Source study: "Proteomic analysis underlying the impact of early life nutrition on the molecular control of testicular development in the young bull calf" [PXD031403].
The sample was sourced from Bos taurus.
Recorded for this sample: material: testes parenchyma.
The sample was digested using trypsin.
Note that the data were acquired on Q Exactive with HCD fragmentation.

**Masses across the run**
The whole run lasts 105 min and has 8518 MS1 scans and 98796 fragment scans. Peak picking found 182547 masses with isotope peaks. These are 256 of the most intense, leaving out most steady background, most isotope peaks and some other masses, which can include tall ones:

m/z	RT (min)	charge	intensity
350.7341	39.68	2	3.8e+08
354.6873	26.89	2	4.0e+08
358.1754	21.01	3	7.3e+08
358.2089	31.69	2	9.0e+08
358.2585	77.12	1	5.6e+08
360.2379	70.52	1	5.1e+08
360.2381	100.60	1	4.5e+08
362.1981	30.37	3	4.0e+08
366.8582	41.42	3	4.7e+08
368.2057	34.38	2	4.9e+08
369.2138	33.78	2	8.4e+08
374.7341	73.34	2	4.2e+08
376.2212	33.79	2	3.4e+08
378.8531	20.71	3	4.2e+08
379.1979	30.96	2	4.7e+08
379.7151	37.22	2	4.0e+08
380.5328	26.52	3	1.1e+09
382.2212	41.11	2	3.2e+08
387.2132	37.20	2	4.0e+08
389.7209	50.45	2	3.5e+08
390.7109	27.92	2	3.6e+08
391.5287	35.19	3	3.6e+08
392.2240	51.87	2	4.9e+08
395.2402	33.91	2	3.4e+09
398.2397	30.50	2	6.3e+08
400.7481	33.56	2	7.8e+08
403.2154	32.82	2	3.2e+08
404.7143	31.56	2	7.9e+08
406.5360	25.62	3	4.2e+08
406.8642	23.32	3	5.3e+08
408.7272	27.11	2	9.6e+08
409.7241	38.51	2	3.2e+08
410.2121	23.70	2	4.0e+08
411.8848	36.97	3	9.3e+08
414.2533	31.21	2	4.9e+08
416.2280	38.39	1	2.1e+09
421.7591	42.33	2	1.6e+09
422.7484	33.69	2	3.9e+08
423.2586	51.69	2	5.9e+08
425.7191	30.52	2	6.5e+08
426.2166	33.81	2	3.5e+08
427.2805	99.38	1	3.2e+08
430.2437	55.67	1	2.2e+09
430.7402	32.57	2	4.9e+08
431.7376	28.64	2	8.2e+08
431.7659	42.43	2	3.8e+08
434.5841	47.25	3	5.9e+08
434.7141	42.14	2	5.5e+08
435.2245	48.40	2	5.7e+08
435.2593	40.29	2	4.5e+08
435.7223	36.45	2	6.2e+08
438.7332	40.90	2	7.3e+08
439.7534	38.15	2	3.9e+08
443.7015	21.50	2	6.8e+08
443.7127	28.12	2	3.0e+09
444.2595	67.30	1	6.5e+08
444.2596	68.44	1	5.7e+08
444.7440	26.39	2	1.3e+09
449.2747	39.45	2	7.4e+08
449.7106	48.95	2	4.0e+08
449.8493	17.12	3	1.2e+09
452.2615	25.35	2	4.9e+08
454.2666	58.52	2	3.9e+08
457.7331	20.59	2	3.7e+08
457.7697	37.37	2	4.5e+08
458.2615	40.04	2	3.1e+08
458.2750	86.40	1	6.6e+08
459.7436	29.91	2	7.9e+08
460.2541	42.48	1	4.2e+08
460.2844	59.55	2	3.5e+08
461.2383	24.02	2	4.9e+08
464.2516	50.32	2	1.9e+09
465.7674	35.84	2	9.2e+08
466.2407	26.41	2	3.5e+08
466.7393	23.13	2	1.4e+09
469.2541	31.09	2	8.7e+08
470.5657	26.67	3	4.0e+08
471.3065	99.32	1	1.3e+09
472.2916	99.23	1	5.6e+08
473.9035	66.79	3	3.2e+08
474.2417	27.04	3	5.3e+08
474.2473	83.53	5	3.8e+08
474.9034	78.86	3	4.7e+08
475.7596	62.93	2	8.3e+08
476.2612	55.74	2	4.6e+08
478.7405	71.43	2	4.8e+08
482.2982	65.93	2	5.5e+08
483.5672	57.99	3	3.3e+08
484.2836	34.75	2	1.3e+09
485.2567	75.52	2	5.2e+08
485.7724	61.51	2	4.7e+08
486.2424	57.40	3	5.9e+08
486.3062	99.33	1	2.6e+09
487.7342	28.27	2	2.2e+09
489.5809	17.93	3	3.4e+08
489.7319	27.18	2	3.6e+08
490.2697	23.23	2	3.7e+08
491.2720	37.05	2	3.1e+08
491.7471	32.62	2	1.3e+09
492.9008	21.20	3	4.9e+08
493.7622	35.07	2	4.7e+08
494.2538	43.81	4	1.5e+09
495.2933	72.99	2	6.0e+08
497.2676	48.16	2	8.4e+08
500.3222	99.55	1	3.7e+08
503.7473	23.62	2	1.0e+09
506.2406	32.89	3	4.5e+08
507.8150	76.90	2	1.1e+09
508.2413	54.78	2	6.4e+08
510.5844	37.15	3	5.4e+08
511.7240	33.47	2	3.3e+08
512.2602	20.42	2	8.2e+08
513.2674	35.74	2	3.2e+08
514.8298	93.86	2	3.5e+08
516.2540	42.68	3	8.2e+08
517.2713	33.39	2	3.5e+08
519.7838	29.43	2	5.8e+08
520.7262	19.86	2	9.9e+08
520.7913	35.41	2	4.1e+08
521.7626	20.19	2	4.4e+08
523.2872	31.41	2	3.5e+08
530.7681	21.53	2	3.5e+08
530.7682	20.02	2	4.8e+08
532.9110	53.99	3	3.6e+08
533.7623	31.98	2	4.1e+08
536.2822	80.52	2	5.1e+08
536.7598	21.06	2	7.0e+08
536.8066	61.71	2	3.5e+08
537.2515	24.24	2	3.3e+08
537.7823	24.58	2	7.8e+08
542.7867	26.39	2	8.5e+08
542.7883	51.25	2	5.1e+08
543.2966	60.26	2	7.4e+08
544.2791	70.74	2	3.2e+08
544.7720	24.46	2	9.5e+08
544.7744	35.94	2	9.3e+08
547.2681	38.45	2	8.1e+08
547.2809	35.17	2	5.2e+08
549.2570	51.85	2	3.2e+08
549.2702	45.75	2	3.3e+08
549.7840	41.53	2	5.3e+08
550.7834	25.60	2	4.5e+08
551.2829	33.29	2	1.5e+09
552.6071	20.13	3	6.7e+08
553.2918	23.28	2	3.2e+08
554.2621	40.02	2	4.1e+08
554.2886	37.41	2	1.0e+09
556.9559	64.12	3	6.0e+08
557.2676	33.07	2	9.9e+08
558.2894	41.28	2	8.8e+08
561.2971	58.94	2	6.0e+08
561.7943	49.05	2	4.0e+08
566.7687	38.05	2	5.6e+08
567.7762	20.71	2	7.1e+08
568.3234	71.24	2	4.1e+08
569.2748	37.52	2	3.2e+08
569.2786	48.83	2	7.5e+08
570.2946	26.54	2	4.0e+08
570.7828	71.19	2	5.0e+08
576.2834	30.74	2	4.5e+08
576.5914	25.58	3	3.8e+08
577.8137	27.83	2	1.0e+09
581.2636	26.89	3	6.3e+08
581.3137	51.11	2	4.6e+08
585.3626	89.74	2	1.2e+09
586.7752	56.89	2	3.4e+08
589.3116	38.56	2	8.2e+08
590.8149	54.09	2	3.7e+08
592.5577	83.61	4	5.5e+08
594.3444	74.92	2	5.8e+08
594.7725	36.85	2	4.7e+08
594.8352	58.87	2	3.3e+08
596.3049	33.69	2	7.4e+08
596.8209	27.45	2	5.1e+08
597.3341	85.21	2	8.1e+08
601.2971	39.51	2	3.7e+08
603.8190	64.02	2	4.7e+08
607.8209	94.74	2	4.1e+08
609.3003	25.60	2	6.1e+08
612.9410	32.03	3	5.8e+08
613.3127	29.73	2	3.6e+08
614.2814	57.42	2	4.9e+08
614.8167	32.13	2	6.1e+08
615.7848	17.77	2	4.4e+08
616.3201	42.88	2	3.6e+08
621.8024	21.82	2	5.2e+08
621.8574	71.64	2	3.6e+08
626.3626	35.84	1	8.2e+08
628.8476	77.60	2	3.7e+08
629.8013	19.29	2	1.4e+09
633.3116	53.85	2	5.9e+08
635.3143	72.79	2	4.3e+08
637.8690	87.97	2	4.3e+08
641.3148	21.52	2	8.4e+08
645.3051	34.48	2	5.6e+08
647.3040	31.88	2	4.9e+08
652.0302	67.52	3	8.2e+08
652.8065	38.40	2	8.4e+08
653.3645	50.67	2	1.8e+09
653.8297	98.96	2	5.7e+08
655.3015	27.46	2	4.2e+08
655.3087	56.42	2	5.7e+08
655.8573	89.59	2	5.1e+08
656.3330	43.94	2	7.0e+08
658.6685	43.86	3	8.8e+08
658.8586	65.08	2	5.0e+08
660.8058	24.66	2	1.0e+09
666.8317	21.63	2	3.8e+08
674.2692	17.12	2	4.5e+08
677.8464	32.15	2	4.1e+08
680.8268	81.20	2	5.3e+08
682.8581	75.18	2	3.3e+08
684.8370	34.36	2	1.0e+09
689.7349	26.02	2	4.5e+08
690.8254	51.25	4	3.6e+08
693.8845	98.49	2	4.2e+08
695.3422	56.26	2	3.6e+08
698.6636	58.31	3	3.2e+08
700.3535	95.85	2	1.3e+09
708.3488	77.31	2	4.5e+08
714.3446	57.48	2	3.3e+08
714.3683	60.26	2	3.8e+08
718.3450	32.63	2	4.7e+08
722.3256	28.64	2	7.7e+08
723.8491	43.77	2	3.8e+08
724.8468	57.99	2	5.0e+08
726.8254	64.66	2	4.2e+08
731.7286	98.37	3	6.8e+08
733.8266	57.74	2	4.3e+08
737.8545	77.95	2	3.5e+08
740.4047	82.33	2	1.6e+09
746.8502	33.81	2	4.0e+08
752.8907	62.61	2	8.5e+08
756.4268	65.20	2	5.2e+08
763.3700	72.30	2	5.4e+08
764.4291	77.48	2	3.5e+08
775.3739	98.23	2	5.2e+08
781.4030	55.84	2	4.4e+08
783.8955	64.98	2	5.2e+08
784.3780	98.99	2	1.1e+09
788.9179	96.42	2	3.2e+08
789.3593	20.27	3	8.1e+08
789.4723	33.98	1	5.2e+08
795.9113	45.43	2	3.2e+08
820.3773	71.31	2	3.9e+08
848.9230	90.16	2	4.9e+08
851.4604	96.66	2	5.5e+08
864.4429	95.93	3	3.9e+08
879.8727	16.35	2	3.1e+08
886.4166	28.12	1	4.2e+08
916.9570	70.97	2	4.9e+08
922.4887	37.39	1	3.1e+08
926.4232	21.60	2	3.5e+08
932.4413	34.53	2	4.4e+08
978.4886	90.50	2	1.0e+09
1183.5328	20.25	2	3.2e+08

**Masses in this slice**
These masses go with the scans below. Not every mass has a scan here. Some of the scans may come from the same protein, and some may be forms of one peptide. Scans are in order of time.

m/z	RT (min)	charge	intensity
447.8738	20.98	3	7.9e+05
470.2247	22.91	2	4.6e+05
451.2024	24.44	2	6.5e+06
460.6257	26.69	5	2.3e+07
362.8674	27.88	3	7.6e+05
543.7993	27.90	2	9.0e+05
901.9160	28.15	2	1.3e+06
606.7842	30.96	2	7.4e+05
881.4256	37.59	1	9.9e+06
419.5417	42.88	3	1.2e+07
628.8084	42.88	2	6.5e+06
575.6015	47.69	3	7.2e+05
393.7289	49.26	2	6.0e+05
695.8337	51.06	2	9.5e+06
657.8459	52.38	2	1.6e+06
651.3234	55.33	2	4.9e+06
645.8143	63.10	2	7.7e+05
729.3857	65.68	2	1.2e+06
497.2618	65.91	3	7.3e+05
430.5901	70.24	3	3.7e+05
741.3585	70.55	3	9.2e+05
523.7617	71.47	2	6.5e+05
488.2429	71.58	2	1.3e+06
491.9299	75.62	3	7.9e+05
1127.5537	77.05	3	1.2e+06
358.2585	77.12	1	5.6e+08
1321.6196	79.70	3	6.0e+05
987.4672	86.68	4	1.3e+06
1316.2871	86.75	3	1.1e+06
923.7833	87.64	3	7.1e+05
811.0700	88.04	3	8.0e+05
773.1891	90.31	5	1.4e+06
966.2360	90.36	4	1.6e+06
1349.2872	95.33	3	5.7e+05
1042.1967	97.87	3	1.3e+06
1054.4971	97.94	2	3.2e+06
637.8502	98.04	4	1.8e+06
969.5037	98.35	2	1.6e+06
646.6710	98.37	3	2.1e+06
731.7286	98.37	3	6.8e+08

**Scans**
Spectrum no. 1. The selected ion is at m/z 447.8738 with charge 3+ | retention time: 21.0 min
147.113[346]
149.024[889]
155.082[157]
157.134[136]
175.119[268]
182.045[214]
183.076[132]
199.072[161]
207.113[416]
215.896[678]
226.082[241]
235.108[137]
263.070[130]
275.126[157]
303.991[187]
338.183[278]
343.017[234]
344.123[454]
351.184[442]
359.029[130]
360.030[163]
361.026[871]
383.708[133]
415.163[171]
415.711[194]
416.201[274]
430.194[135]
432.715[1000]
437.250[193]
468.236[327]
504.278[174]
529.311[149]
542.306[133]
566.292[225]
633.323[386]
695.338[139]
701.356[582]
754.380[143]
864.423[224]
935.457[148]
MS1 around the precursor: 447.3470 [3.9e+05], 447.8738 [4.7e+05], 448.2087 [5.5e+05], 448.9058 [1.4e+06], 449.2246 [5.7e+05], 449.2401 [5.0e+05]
Candidate: ENYAYGDRPEK - very strong
Peak identities: y1 at 147.11, b2-H2O at 226.08, y6^2 at 351.18, y7^2 at 432.72, y8^2 at 468.24, y4 at 529.31, y6 at 701.36, y7 at 864.42, y8 at 935.46

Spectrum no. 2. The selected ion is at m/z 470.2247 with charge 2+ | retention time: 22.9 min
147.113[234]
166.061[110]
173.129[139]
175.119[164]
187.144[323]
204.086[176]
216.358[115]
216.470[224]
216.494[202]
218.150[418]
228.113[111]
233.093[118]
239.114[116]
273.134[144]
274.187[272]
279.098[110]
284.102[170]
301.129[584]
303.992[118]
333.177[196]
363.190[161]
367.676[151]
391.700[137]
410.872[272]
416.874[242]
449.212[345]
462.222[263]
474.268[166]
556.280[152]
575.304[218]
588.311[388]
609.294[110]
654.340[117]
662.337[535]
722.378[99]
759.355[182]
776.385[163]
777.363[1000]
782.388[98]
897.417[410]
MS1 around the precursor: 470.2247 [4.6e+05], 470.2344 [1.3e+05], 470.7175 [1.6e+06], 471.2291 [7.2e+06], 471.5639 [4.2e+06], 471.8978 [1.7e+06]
Candidate: YNSLEDAK - very strong
Peak identities: y1 at 147.11, y2 at 218.15, y3 at 333.18, y4 at 462.22, y5 at 575.30, y6 at 662.34, y7-NH3 at 759.36, y7 at 776.39

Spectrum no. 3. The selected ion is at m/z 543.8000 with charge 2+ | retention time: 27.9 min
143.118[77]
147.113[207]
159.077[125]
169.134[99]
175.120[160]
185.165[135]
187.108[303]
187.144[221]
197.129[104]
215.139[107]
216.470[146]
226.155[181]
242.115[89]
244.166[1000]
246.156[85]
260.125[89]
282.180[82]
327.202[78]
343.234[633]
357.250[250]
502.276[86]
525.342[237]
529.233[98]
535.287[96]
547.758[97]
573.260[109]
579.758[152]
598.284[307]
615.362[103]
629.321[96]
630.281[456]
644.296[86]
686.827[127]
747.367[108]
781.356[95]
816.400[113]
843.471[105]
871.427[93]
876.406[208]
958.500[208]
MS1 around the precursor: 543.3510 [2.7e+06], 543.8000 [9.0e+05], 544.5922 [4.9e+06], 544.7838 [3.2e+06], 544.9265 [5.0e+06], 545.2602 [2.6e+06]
Candidate: KDDLLQQAR - strong
Peak identities: y1 at 175.12, y2 at 246.16, y4 at 502.28, p-NH3^2 at 535.29, y5 at 615.36, y7 at 843.47, y8 at 958.50
Apparently also in the isolation window: TGTITTFEHAHNM(+15.99)R (3+), giving b2 at 159.08, b3 at 260.13, y4 at 573.26, y5 at 644.30, y6 at 781.36

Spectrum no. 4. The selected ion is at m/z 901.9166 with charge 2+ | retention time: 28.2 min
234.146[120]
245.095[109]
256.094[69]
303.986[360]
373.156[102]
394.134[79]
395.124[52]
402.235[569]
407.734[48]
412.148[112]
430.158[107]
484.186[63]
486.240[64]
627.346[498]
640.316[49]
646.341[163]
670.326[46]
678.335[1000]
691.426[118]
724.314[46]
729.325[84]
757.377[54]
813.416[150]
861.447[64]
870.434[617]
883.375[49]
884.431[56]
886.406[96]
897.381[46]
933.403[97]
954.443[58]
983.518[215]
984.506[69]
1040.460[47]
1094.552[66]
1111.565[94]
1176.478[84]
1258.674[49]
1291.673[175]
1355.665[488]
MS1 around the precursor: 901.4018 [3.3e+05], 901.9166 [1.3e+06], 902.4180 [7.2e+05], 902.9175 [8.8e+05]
Candidate: GSSSEPM(+15.99)QLGGEPQPASK - strong
Peak identities: y2 at 234.15, internal-PM(+15.99) at 245.10, internal-PM(+15.99)Q at 373.16, y4 at 402.24, b5-H2O at 430.16, internal-PM(+15.99)QL at 486.24, y6 at 627.35, y13-CH4SO^2 at 646.34, y13^2 at 678.34, y8 at 813.42, y9 at 870.43, b9 at 933.40, y10 at 983.52, y11-NH3 at 1094.55, y11 at 1111.57, b12 at 1176.48, y13-CH4SO at 1291.67, y13 at 1355.67

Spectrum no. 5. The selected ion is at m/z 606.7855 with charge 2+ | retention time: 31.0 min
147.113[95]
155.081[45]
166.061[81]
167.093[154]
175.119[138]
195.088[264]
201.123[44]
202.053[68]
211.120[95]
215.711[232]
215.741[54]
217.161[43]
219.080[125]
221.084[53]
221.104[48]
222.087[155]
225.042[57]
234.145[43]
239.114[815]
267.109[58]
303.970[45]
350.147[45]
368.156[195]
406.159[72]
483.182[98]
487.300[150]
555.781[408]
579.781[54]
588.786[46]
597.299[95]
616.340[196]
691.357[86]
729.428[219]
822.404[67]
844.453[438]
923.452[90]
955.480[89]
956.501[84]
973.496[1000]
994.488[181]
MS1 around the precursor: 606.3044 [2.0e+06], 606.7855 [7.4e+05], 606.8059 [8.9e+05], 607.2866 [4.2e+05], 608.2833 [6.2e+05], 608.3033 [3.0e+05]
Candidate: AM(+15.99)ATMGDTLASK - strong
Peak identities: y1 at 147.11, b2-CH4SO at 155.08, b2 at 219.08, y2 at 234.15, y7 at 691.36, y8 at 822.40, y9 at 923.45, y10 at 994.49

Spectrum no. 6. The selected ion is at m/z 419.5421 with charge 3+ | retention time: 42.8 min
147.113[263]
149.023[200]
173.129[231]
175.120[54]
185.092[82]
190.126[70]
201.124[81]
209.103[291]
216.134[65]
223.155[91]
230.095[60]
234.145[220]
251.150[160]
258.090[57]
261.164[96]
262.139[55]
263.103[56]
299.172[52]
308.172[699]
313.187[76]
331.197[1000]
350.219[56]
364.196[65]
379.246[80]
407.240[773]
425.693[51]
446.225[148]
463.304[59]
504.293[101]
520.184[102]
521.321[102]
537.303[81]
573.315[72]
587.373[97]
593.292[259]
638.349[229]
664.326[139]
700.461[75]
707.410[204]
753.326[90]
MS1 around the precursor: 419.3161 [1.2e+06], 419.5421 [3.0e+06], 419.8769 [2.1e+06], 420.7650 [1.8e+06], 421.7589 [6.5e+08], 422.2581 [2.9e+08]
Candidate: AHVVPC(+57.02)FDPSK - very strong
Peak identities: y1 at 147.11, internal-PS at 185.09, b2 at 209.10, y2-H2O at 216.13, internal-PC(+57.02)-CO at 230.10, y2 at 234.15, internal-PC(+57.02) at 258.09, internal-FD at 263.10, b3 at 308.17, y3-H2O at 313.19, y3 at 331.20, a4 at 379.25, b4 at 407.24, y7^2 at 425.69, y4 at 446.23, b5 at 504.29, internal-PC(+57.02)FD at 520.18, y5 at 593.29, b6 at 664.33, y6 at 753.33

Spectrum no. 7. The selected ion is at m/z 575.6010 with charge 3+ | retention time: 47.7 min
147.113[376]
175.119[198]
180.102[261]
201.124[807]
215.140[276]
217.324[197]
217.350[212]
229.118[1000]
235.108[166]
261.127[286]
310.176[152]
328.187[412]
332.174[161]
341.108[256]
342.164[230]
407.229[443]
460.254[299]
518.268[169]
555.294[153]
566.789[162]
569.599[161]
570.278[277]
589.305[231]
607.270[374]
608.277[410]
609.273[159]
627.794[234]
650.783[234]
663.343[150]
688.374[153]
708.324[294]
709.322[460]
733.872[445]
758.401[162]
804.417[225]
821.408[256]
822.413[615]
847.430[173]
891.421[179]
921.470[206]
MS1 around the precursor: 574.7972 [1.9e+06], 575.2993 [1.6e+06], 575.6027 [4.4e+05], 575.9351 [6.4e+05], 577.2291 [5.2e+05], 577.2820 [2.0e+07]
Candidate: QDNLDAFNERDPYK - strong
Peak identities: y1 at 147.11, y2 at 310.18, b3-NH3 at 341.11, y3 at 407.23, p-H2O^3 at 569.60, y9^2 at 570.28, y10^2 at 627.79, b11-H2O^2 at 650.78

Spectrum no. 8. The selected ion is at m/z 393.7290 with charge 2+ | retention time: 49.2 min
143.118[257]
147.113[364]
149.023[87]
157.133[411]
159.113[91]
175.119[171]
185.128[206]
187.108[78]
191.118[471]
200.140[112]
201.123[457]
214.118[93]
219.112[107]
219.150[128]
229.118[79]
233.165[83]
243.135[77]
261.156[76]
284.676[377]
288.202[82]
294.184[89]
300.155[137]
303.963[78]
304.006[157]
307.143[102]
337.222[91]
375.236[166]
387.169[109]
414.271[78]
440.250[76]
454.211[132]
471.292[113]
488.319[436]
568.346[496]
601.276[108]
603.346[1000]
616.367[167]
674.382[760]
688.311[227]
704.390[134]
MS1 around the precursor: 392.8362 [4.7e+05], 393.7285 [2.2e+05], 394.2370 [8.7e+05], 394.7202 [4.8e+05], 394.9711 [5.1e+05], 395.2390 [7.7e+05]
Candidate: AFPGPLGK - strong
Peak identities: y1 at 147.11, y2-NH3 at 187.11, a2 at 191.12, b2 at 219.11, y6^2 at 284.68, y4 at 414.27, y5 at 471.29, y6 at 568.35

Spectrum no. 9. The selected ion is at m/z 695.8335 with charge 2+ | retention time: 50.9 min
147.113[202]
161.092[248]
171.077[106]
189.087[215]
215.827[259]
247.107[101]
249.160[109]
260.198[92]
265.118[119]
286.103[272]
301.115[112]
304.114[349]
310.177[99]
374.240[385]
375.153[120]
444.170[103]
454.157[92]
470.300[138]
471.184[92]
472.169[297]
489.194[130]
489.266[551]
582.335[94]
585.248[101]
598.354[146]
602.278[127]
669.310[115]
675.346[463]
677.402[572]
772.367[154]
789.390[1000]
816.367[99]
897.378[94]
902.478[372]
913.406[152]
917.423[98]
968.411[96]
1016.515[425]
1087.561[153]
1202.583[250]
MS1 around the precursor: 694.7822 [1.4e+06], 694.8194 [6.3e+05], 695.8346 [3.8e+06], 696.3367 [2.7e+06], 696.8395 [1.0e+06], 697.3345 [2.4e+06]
Candidate: unidentified

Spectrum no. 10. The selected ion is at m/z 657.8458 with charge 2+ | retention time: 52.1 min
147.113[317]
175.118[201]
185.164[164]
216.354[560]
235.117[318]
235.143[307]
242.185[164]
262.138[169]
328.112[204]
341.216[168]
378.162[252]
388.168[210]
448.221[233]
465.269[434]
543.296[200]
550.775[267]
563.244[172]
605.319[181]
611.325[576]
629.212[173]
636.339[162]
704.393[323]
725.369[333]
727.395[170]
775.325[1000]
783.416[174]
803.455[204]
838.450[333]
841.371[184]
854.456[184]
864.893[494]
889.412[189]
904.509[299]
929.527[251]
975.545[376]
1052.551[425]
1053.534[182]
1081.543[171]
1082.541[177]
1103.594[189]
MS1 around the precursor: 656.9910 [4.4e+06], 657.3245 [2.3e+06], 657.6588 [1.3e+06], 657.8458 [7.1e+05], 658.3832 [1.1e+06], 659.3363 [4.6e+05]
Candidate: YVDVLNPGGPQR - very strong
Peak identities: y1 at 175.12, a2 at 235.14, b3 at 378.16, y6 at 611.33, y7 at 725.37, b7-H2O at 783.42, y8 at 838.45, y10 at 1052.55
Apparently also in the isolation window: VLQATVVAVGSGSK (2+), giving y1 at 147.11, b3 at 341.22, y8 at 704.39, y9 at 803.46, y10 at 904.51, y11 at 975.55

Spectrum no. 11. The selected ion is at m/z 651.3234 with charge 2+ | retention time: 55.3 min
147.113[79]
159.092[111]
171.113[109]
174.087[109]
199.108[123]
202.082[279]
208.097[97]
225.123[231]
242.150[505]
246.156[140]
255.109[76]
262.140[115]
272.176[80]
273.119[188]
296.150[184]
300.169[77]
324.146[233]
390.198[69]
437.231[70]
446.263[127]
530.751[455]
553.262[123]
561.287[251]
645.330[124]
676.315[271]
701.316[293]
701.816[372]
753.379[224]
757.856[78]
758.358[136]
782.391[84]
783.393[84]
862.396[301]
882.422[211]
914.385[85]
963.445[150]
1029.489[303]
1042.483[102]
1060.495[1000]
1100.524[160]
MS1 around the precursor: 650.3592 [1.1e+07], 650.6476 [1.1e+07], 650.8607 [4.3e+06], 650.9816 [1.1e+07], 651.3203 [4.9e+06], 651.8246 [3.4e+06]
Candidate: LQPTWN(+0.98)DLADK - very strong
Peak identities: y1 at 147.11, immonium W at 159.09, internal-PT-CO at 171.11, internal-PT at 199.11, b2-NH3 at 225.12, b2 at 242.15, y2 at 262.14, y4 at 446.26, y9^2 at 530.75, y5 at 561.29, y6 at 676.32, y7 at 862.40, y8 at 963.45, y9-H2O at 1042.48, y9 at 1060.50

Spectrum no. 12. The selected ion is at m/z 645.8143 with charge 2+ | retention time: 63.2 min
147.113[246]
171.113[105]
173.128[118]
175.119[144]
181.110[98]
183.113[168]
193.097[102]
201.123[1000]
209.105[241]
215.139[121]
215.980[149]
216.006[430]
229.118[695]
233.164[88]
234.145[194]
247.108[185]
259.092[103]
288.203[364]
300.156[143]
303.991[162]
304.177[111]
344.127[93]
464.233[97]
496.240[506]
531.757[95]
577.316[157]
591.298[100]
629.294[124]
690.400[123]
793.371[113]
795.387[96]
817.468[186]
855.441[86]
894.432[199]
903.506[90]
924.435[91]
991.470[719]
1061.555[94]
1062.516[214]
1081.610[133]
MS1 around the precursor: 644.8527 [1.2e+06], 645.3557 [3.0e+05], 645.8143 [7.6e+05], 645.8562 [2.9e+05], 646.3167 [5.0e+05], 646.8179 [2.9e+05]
Candidate: DLAPTW(+15.99)EDLSK - strong
Peak identities: y1 at 147.11, a2 at 201.12, b2 at 229.12, y2 at 234.15, b3 at 300.16, y8^2 at 496.24, y9^2 at 531.76, y5 at 591.30, y6 at 793.37, y8 at 991.47, y9 at 1062.52

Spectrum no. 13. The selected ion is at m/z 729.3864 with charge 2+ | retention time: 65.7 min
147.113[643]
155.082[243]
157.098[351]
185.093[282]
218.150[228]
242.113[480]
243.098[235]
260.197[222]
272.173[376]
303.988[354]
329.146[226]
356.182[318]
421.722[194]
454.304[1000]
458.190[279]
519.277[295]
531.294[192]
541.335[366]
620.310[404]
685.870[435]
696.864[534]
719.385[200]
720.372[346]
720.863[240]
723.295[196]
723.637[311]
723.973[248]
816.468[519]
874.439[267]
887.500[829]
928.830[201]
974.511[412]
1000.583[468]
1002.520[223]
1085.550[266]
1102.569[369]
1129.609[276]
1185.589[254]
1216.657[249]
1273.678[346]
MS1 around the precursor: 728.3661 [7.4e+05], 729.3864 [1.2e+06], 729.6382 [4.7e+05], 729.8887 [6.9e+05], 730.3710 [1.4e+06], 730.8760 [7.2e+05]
Candidate: SPGSELAFQSPPLK - very strong
Peak identities: y1 at 147.11, internal-PG at 155.08, a2 at 157.10, b2 at 185.09, b3 at 242.11, y2 at 260.20, b4 at 329.15, y4 at 454.30, b5 at 458.19, y5 at 541.34, y13^2 at 685.87, y7 at 816.47, y8 at 887.50, y9 at 1000.58, y11 at 1216.66, y12 at 1273.68

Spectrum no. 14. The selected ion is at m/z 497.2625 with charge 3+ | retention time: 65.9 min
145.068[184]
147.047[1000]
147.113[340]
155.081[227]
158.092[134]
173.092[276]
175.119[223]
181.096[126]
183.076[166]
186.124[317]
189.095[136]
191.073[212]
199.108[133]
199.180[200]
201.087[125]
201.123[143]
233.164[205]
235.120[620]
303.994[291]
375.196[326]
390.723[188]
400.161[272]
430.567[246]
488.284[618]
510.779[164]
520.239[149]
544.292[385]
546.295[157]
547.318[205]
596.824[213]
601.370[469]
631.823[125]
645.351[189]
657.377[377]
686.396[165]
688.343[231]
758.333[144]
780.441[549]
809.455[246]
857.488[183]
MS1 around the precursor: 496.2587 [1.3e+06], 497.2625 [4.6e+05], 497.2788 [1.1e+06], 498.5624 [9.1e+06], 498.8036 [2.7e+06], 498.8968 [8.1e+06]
Candidate: EAPTAYSLLIM(+15.99)HK - very strong
Peak identities: y1 at 147.11, a2 at 173.09, b2-H2O at 183.08, b2 at 201.09, y11^3 at 430.57, y8^2 at 510.78, internal-PTAYS at 520.24, y4 at 544.29, y9^2 at 546.30, y10^2 at 596.82, y11^2 at 645.35, y5 at 657.38, y7 at 857.49

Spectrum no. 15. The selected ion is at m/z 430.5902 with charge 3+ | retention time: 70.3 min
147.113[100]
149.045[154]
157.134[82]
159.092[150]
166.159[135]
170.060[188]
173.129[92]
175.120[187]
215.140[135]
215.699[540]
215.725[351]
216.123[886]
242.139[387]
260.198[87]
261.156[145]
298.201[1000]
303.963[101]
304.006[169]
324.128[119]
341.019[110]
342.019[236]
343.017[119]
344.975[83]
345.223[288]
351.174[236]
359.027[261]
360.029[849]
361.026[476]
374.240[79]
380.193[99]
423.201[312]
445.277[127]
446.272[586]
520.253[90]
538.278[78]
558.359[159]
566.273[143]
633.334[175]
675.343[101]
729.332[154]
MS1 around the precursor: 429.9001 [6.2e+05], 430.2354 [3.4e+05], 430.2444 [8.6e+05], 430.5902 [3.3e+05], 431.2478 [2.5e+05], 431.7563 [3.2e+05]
Candidate: DAHVPIVLAINK - strong
Peak identities: y1 at 147.11, y2 at 261.16, b3 at 324.13, y3 at 374.24, b4 at 423.20, y4 at 445.28, b5 at 520.25, y5 at 558.36, b6 at 633.33

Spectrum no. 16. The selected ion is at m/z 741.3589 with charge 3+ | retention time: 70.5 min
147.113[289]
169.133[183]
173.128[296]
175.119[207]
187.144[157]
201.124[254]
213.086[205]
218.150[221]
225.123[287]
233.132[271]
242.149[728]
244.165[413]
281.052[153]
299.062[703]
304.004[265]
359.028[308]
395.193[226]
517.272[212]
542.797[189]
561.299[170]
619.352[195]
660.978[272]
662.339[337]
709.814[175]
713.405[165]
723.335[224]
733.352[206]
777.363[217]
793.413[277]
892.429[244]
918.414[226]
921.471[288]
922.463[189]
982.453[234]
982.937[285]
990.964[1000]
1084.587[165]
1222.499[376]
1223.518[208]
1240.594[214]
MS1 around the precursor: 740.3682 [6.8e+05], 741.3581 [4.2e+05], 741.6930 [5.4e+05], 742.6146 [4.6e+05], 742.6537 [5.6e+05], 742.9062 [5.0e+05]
Compared with scan 11, this peptide measures about 920.42 Da heavier. Recurring here: scan 11's b2 and y1. Moved by the same mass, divided by the ion's charge: scan 11's y9^2 to 990.96 (y17^2 here).
Candidate: LQPTWNDLADKYN(+0.98)SLEDAK - strong
Peak identities: y1 at 147.11, y2-NH3 at 201.12, y2 at 218.15, b2-NH3 at 225.12, b2 at 242.15, y17^3 at 660.98, y6 at 662.34, y7 at 777.36, y17-NH3^2 at 982.45, y17^2 at 990.96

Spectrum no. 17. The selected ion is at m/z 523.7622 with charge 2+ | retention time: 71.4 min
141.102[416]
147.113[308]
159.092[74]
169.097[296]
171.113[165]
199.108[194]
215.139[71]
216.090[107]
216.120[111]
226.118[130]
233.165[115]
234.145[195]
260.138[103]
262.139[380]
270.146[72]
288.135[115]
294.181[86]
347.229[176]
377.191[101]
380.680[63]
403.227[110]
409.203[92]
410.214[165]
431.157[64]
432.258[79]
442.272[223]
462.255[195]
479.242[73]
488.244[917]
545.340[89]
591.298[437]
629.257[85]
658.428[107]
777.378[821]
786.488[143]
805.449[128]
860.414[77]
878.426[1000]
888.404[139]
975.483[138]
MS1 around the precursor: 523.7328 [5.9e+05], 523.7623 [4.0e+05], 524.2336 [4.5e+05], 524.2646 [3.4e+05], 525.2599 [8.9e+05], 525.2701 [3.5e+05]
Compared with scan 12, this peptide measures about 244.10 Da lighter. The peaks in common include scan 12's y1, y2 and y5.
Candidate: APTWEDLSK - very strong
Peak identities: a2 at 141.10, y1 at 147.11, immonium W at 159.09, b2 at 169.10, internal-PT-CO at 171.11, internal-PT at 199.11, y2 at 234.15, internal-TW-CO at 260.14, b3 at 270.15, internal-TW at 288.14, y3 at 347.23, y6-NH3^2 at 380.68, internal-WED at 431.16, y4 at 462.26, y8-H2O^2 at 479.24, y8^2 at 488.24, y5 at 591.30, internal-PTWED at 629.26, y6 at 777.38, y7-H2O at 860.41, y7 at 878.43, y8 at 975.48

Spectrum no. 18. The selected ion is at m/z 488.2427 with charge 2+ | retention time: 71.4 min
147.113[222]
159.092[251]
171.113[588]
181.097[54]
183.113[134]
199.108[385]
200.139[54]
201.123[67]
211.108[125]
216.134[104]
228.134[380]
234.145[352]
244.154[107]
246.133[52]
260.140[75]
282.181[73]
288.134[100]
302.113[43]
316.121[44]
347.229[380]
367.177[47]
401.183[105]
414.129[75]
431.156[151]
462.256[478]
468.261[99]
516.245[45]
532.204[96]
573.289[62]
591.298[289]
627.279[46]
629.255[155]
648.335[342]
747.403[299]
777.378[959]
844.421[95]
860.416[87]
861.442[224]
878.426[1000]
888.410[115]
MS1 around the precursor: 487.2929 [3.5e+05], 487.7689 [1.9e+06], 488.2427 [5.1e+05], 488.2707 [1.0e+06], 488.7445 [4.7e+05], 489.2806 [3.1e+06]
Against scan 17, this peptide measures about 71.04 Da lighter. The peaks in common include that scan's y1, y2, y3, y4, y5, y6 and y7. Shifted by that mass: scan 17's b3 to 199.11 (b2 here).
Candidate: PTWEDLSK - very strong
Peak identities: y1 at 147.11, immonium W at 159.09, a2 at 171.11, b2-H2O at 181.10, internal-LS-H2O at 183.11, b2 at 199.11, internal-LS at 201.12, y2-H2O at 216.13, y2 at 234.15, internal-TW-CO at 260.14, internal-TW at 288.13, y3 at 347.23, b3-H2O at 367.18, internal-WED at 431.16, y4 at 462.26, internal-TWED at 532.20, y5-H2O at 573.29, y5 at 591.30, b5 at 629.26, y6 at 777.38, y7-H2O at 860.42, y7 at 878.43

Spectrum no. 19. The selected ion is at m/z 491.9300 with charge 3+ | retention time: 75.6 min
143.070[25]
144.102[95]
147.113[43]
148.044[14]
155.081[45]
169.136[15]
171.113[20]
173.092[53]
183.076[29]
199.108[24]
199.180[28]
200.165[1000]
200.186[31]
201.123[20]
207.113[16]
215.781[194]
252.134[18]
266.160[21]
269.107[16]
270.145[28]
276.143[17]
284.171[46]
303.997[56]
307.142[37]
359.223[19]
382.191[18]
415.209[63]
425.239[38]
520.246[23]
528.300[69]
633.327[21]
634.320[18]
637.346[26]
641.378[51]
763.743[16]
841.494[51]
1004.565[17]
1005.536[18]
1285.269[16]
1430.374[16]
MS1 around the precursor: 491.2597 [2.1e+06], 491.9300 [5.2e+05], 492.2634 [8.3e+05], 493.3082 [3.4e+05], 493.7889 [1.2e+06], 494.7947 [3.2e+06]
Relative to scan 14, this peptide measures about 16.00 Da lighter. Recurring here: scan 14's y1. Shifted by that mass, divided by the ion's charge: scan 14's y4 to 528.30, y5 to 641.38, y7 to 841.49, y11^2 to 637.35, y11^3 to 425.24.
Candidate: EAPTAYSLLIMHK - very strong
Peak identities: y1 at 147.11, a2 at 173.09, b2-H2O at 183.08, y2-H2O at 266.16, a3 at 270.15, y2 at 284.17, internal-IMH at 382.19, y3 at 415.21, y11^3 at 425.24, y4 at 528.30, internal-PTAYSL at 633.33, y11^2 at 637.35, y5 at 641.38, y7 at 841.49, y8 at 1004.57

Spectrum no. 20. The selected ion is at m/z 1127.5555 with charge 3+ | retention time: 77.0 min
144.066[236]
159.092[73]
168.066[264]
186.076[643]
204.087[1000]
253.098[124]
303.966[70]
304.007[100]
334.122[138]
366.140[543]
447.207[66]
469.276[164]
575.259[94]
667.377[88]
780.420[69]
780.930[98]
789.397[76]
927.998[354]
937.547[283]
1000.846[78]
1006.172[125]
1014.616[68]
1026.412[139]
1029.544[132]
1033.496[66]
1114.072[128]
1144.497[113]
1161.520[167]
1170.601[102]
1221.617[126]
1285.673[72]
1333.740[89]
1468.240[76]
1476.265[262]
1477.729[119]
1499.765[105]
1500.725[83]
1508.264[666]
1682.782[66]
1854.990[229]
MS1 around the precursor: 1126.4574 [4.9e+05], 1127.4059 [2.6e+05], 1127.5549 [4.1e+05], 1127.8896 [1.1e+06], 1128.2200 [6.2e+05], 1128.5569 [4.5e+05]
Candidate: not identified

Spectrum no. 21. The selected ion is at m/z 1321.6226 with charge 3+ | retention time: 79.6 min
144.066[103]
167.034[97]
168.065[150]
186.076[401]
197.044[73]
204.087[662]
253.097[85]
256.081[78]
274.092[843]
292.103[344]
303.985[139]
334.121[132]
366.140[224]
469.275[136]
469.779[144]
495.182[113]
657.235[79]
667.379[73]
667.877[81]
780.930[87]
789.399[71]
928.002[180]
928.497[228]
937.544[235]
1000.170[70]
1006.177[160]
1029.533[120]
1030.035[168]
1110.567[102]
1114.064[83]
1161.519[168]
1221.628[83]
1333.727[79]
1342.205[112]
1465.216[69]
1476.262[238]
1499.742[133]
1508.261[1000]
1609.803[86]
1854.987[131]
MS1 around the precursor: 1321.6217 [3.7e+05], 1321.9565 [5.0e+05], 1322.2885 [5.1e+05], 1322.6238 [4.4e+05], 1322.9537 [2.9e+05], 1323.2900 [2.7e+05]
Candidate: unidentified

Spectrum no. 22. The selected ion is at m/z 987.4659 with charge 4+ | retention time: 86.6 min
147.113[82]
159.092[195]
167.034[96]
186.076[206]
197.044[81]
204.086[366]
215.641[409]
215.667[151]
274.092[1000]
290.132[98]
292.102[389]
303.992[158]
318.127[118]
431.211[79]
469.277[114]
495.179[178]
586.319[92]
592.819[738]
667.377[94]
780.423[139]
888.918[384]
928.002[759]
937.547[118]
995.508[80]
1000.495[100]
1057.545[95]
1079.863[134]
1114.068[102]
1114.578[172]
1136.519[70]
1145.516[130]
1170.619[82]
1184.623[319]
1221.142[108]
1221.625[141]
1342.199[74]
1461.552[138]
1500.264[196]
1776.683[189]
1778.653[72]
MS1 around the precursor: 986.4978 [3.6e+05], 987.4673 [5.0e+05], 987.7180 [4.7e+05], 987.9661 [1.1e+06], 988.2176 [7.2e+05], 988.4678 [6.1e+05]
Candidate: WMLQTLNEEPPTPEPAVEPPRTPELK with O-linked sugar of composition HexNAc1Hex1NeuAc2 (+947.323 Da); the site is not settled - strong
Peak identities: y1 at 147.11, immonium W at 159.09, ox HexNAc-H2O at 186.08, ox HexNAc at 204.09, ox NeuAc-H2O at 274.09, a2 at 290.13, ox NeuAc at 292.10, b2 at 318.13, b3 at 431.21, y8^2 at 469.28, y12^2 at 667.38, y14^2 at 780.42, y17^2 at 928.00, y8 at 937.55, y20^2 at 1114.07, y20^2 iso1 at 1114.58, y22^2 at 1221.14, Y0^2 at 1500.26

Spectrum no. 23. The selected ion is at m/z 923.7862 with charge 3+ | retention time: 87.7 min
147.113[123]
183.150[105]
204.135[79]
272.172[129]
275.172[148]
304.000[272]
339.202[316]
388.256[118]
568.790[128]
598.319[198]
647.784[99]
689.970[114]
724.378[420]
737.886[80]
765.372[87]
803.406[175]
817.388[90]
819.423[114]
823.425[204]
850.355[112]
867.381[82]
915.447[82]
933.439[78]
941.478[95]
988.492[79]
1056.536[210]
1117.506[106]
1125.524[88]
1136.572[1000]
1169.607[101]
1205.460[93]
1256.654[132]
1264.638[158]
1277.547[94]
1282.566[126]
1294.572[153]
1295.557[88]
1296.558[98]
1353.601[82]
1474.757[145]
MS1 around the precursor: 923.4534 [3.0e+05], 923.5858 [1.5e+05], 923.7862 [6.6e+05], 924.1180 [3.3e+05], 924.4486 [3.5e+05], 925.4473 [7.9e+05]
Candidate: QAGSHAPM(+15.99)APVAC(+57.02)PLQPVTDPFAFSR picked at isotope +1 - weak or QAGSHAP(+15.99)MAPVAC(+57.02)PLQPVTDPFAFSR picked at isotope +1 - very weak
The fragments leave the site open.
Peak identities for the leading candidate: internal-PLQ at 339.20, y10^2 at 568.79, b13^2 at 647.78, y6 at 724.38, y13^2 at 737.89, b9-NH3 at 850.36, b9 at 867.38, b12-NH3 at 1117.51, y10 at 1136.57, y11 at 1264.64, b13-NH3 at 1277.55, b13 at 1294.57, y13 at 1474.76

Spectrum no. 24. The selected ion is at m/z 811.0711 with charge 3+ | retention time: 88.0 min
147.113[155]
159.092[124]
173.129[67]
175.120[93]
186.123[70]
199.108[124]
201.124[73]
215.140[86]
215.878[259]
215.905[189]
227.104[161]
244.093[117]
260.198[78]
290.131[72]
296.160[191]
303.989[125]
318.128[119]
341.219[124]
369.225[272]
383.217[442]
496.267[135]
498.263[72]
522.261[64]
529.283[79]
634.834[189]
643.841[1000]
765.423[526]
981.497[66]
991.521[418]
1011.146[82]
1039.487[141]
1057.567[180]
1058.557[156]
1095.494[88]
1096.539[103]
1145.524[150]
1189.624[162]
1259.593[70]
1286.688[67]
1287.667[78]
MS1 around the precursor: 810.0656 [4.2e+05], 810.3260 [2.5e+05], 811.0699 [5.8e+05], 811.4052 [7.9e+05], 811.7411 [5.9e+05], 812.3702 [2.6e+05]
Candidate: WMLQTLNEEPPTPEPAVEPPR - strong
Peak identities: immonium W at 159.09, y1 at 175.12, internal-PT at 199.11, internal-TL at 215.14, internal-EP at 227.10, internal-NE at 244.09, a2 at 290.13, internal-PPT at 296.16, b2 at 318.13, y3 at 369.23, y7^2 at 383.22, y9^2 at 496.27, y4 at 498.26, y12-H2O^2 at 634.83, y12^2 at 643.84, y7 at 765.42, y9 at 991.52, b9 at 1145.52, y11 at 1189.62, y12 at 1286.69

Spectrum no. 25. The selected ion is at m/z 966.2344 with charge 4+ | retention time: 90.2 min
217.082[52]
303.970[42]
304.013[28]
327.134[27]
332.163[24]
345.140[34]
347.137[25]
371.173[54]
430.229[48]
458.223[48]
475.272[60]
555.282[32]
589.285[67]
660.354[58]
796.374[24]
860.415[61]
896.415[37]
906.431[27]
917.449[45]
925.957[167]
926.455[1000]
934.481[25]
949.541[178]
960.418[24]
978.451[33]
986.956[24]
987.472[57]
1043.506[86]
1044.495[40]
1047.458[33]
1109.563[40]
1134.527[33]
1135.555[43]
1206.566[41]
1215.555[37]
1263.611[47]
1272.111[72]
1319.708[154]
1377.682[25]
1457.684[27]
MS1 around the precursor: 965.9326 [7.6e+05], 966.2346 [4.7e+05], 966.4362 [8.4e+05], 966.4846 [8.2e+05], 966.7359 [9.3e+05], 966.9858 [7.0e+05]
Candidate: SEAGLPAEVHIQDHGDGTHTITYIPLC(+57.02)PGAYTVTIK - weak
Peak identities: b2 at 217.08, b4-H2O at 327.13, b4 at 345.14, internal-PLC(+57.02) at 371.17, a5 at 430.23, b5 at 458.22, y9^2 at 475.27, b6 at 555.28, y12^2 at 660.35, y9 at 949.54, y10 at 1109.56, y31^3 at 1135.56, b23-H2O^2 at 1206.57, b23^2 at 1215.56, b24-NH3^2 at 1263.61, b24^2 at 1272.11, y12 at 1319.71

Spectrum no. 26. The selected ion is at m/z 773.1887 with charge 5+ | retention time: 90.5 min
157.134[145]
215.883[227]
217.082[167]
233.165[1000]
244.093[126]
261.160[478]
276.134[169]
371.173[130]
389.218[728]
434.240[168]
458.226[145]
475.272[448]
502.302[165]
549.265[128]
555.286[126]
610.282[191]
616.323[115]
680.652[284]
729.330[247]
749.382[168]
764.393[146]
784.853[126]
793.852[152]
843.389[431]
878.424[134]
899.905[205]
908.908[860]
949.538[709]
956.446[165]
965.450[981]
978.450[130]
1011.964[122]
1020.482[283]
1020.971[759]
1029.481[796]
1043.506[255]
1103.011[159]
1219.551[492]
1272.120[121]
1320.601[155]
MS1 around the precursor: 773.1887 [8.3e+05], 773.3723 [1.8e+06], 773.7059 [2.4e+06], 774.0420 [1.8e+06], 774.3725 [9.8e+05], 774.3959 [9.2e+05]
Candidate: SEAGLPAEVHIQDHGDGTHTITYIPLC(+57.02)PGAYTVTIK - weak
Peak identities: b2 at 217.08, b5 at 458.23, y9^2 at 475.27, y9 at 949.54, b24^2 at 1272.12

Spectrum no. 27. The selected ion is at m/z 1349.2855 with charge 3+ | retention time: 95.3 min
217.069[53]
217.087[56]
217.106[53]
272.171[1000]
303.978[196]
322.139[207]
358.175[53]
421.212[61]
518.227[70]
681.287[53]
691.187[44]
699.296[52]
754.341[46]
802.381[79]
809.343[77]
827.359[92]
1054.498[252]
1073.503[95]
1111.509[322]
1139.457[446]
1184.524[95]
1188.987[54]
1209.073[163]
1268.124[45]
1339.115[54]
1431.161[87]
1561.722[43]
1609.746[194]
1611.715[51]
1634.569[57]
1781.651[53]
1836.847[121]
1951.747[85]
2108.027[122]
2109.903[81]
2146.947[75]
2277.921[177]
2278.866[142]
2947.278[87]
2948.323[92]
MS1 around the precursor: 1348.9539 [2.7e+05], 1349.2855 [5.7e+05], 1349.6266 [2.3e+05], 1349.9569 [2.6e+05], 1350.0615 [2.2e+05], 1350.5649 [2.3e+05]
Candidate: SLYDGYQPPYPSPYPPDPGPAPHYYQDVYGLYDPR picked at isotope +1 - weak
Peak identities: y2 at 272.17, internal-PPY at 358.18, b5-H2O at 518.23, b6-H2O at 681.29, b6 at 699.30, b7-H2O at 809.34, b7 at 827.36, y18^2 at 1054.50, b10 at 1184.52, y21^2 at 1209.07, y23^2 at 1339.12, y25^2 at 1431.16, y28^2 at 1609.75, b14-NH3 at 1611.72, b26 at 2948.32

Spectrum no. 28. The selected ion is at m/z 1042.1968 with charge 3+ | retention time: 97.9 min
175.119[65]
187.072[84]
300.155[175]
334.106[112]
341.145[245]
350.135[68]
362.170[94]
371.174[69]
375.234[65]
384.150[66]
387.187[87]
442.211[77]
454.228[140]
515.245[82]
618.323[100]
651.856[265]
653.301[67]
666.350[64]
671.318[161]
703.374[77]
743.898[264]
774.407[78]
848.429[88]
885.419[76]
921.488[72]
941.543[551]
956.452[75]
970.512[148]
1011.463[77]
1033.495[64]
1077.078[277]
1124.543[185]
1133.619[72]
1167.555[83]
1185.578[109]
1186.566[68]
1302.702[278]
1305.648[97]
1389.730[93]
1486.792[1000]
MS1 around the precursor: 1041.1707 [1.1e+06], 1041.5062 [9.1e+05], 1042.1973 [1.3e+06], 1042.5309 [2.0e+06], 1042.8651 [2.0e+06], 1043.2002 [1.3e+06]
Candidate: DAISQPC(+57.02)LATQPDQLPSPYTPLLQDSLR - very strong
Peak identities: y1 at 175.12, b2 at 187.07, b3 at 300.16, internal-QPD at 341.15, internal-PYT at 362.17, internal-PC(+57.02)L at 371.17, y3 at 375.23, b4 at 387.19, internal-PC(+57.02)LA at 442.21, internal-PDQL at 454.23, b5 at 515.25, y5 at 618.32, y11^2 at 651.86, internal-PC(+57.02)LATQ at 671.32, y13^2 at 743.90, b8 at 885.42, y8 at 941.54, b9 at 956.45, y17^2 at 970.51, b11-H2O at 1167.56, y11 at 1302.70, y12 at 1389.73, y13 at 1486.79

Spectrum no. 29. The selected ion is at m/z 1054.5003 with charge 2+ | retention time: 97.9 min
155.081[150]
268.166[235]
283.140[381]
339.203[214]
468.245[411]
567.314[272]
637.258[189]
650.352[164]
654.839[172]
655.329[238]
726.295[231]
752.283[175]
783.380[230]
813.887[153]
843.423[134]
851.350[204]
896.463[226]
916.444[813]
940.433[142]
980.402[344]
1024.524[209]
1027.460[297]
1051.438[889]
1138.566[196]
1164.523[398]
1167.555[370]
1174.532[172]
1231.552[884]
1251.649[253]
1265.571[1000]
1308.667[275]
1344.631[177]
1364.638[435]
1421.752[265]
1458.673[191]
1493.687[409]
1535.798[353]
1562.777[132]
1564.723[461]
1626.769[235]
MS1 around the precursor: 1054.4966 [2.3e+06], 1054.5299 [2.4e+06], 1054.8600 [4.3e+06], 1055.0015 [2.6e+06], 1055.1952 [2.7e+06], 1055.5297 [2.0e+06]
Candidate: unknown

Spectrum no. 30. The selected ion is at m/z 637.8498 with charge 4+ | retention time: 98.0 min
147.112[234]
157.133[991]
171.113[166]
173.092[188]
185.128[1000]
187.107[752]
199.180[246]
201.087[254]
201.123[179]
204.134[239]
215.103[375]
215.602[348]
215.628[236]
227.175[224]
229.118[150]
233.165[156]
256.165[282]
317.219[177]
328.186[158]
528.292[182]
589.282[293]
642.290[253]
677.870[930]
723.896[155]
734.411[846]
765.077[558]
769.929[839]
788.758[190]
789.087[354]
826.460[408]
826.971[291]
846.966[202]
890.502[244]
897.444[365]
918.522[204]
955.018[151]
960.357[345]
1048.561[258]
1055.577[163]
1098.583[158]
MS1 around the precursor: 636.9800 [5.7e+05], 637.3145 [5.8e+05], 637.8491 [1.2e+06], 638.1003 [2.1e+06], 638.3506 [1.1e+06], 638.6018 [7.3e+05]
Candidate: ALAPTWEQLALGLEHSETVK(+57.02)IGK - moderate
Peak identities: y1 at 147.11, a2 at 157.13, internal-LG at 171.11, b2 at 185.13, y2-NH3 at 187.11, internal-TV at 201.12, y2 at 204.13, b3 at 256.17, y3 at 317.22, y9^2 at 528.29, internal-PTWEQ at 642.29, y12^2 at 677.87, y13^2 at 734.41, y20^3 at 765.08, y14^2 at 769.93, y21^3 at 788.76, y21^3 iso1 at 789.09, y16^2 at 890.50, b8 at 897.44, y8 at 918.52, y17^2 at 955.02, y9 at 1055.58, y19^2 at 1098.58

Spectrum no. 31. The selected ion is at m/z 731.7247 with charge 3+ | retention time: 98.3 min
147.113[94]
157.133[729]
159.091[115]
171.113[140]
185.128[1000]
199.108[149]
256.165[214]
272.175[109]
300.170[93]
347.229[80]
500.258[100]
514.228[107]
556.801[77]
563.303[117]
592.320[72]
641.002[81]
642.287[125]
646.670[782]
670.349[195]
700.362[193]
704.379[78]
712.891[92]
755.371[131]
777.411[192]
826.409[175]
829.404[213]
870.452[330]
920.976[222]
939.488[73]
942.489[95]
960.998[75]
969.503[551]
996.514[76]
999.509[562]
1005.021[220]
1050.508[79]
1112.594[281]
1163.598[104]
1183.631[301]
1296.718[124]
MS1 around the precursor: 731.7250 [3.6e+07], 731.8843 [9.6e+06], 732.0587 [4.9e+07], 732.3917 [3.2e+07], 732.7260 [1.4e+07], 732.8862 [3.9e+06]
Candidate: ALAPTWEQLALGLEHSETVK - very strong
Peak identities: y1 at 147.11, a2 at 157.13, immonium W at 159.09, internal-LG at 171.11, b2 at 185.13, internal-PT at 199.11, b3 at 256.17, y3 at 347.23, y9^2 at 500.26, internal-PTWE at 514.23, y10^2 at 556.80, y5 at 563.30, y11^2 at 592.32, internal-PTWEQ at 642.29, y17^3 at 646.67, y18^3 at 670.35, y6 at 700.36, y13-NH3^2 at 704.38, y13^2 at 712.89, internal-PTWEQL at 755.37, y14^2 at 777.41, y7 at 829.40, y15^2 at 870.45, y16^2 at 920.98, y8 at 942.49, y17^2 at 969.50, y18-NH3^2 at 996.51, y9 at 999.51, y18^2 at 1005.02, y10 at 1112.59, y11 at 1183.63, y12 at 1296.72

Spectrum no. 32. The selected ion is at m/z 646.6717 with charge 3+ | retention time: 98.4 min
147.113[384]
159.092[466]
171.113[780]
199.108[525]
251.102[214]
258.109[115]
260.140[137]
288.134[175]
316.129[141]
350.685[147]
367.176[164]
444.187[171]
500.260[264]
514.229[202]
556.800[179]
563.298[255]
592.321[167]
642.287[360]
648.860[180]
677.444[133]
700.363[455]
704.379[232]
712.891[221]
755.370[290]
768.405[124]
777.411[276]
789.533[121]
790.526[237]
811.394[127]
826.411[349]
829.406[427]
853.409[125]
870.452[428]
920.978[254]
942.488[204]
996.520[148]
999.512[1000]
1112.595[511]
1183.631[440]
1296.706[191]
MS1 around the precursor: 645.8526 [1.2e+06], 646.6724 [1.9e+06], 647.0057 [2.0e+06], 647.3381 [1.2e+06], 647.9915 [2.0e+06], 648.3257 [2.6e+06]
Relative to scan 31, the neutral mass is about 255.16 Da lighter. The two peak together, so the shorter may have broken off the longer in the ion source. Shared peaks include that scan's y10^2, y11, y11^2, y12, y13^2, y14^2, y15^2 and y16^2.
Candidate: PTWEQLALGLEHSETVK - very strong
Peak identities: y1 at 147.11, immonium W at 159.09, a2 at 171.11, b2 at 199.11, internal-EQ at 258.11, internal-TW-CO at 260.14, internal-TW at 288.13, internal-WE at 316.13, y6^2 at 350.69, b3-H2O at 367.18, internal-WEQ at 444.19, y9^2 at 500.26, b4 at 514.23, y10^2 at 556.80, y5 at 563.30, y11^2 at 592.32, b5 at 642.29, y12^2 at 648.86, y6 at 700.36, y13-NH3^2 at 704.38, y13^2 at 712.89, b6 at 755.37, y14-H2O^2 at 768.41, y14^2 at 777.41, y7-H2O at 811.39, b7 at 826.41, y7 at 829.41, y15^2 at 870.45, y16^2 at 920.98, y8 at 942.49, b9 at 996.52, y9 at 999.51, y10 at 1112.60, y11 at 1183.63, y12 at 1296.71

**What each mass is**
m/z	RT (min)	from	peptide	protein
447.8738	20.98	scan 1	ENYAYGDRPEK	SEC16A
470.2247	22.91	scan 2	YNSLEDAK	TXNDC5
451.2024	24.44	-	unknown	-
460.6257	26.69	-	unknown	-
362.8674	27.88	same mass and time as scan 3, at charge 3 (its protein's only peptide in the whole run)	KDDLLQQAR	AMFR (rests on one peptide)
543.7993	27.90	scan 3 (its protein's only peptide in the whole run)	KDDLLQQAR	AMFR (rests on one peptide)
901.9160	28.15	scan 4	GSSSEPM(+15.99)QLGGEPQPASK	SEC16A
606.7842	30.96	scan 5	AM(+15.99)ATMGDTLASK	SEC16A
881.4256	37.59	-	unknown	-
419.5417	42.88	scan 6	AHVVPC(+57.02)FDPSK	FLNA
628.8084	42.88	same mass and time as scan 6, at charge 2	AHVVPC(+57.02)FDPSK	FLNA
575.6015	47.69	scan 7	QDNLDAFNERDPYK	STRIP1
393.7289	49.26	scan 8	AFPGPLGK	SEC16A
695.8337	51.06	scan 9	unknown	-
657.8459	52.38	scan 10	YVDVLNPGGPQR	SEC16A
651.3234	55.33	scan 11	LQPTWN(+0.98)DLADK	TXNDC5
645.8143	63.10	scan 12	DLAPTW(+15.99)EDLSK	TXNDC5
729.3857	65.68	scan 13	SPGSELAFQSPPLK	MICAL3
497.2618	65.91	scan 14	EAPTAYSLLIM(+15.99)HK	PPAT
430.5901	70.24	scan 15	DAHVPIVLAINK	MTIF2
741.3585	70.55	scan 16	LQPTWNDLADKYN(+0.98)SLEDAK	TXNDC5
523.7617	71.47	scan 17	APTWEDLSK	TXNDC5
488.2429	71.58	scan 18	PTWEDLSK	TXNDC5
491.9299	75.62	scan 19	EAPTAYSLLIMHK	PPAT
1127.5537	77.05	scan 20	unknown	-
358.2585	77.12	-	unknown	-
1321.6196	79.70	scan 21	unknown	-
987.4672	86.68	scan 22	WMLQTLNEEPPTPEPAVEPPRTPELK with O-linked sugar of composition HexNAc1Hex1NeuAc2 (+947.323 Da) (unlocalised)	TXNDC5
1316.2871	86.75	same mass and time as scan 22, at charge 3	WMLQTLNEEPPTPEPAVEPPRTPELK with O-linked sugar of composition HexNAc1Hex1NeuAc2 (+947.323 Da); the site is not settled	TXNDC5
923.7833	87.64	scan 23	QAGSHAPM(+15.99)APVAC(+57.02)PLQPVTDPFAFSR picked at isotope +1 (only a guess)	SEC16A, if the peptide is right
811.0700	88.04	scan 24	WMLQTLNEEPPTPEPAVEPPR	TXNDC5
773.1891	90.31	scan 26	SEAGLPAEVHIQDHGDGTHTITYIPLC(+57.02)PGAYTVTIK (uncertain)	FLNA, if the peptide is right
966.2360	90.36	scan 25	SEAGLPAEVHIQDHGDGTHTITYIPLC(+57.02)PGAYTVTIK (uncertain)	FLNA, if the peptide is right
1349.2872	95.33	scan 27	SLYDGYQPPYPSPYPPDPGPAPHYYQDVYGLYDPR picked at isotope +1 (uncertain)	SEC16A, if the peptide is right
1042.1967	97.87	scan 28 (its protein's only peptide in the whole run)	DAISQPC(+57.02)LATQPDQLPSPYTPLLQDSLR	SCARB1 (rests on one peptide)
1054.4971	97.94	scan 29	unknown	-
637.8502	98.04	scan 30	ALAPTWEQLALGLEHSETVK(+57.02)IGK (uncertain)	TXNDC5, if the peptide is right
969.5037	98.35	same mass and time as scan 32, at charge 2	PTWEQLALGLEHSETVK	TXNDC5
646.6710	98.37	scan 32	PTWEQLALGLEHSETVK	TXNDC5
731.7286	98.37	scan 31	ALAPTWEQLALGLEHSETVK	TXNDC5

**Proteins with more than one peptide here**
- Scans 1, 4, 5, 8 and 10: 5 peptides of Protein transport protein sec16 (SEC16A, F1N6K7). These scans cover residues 418-435, 1283-1293, 1476-1483, 1700-1711 and 2169-2180 of its 2328 residues. Scans 23 and 27 may belong here too.
- Scans 2, 11, 12, 16, 17, 18, 22, 24, 31 and 32: 10 peptides of Thioredoxin domain-containing protein 5 (TXNDC5, A0A3Q1LUG9). These scans cover residues 100-118, 168-193, 227-246 and 360-370 of its 437 residues. Scan 30 may belong here too.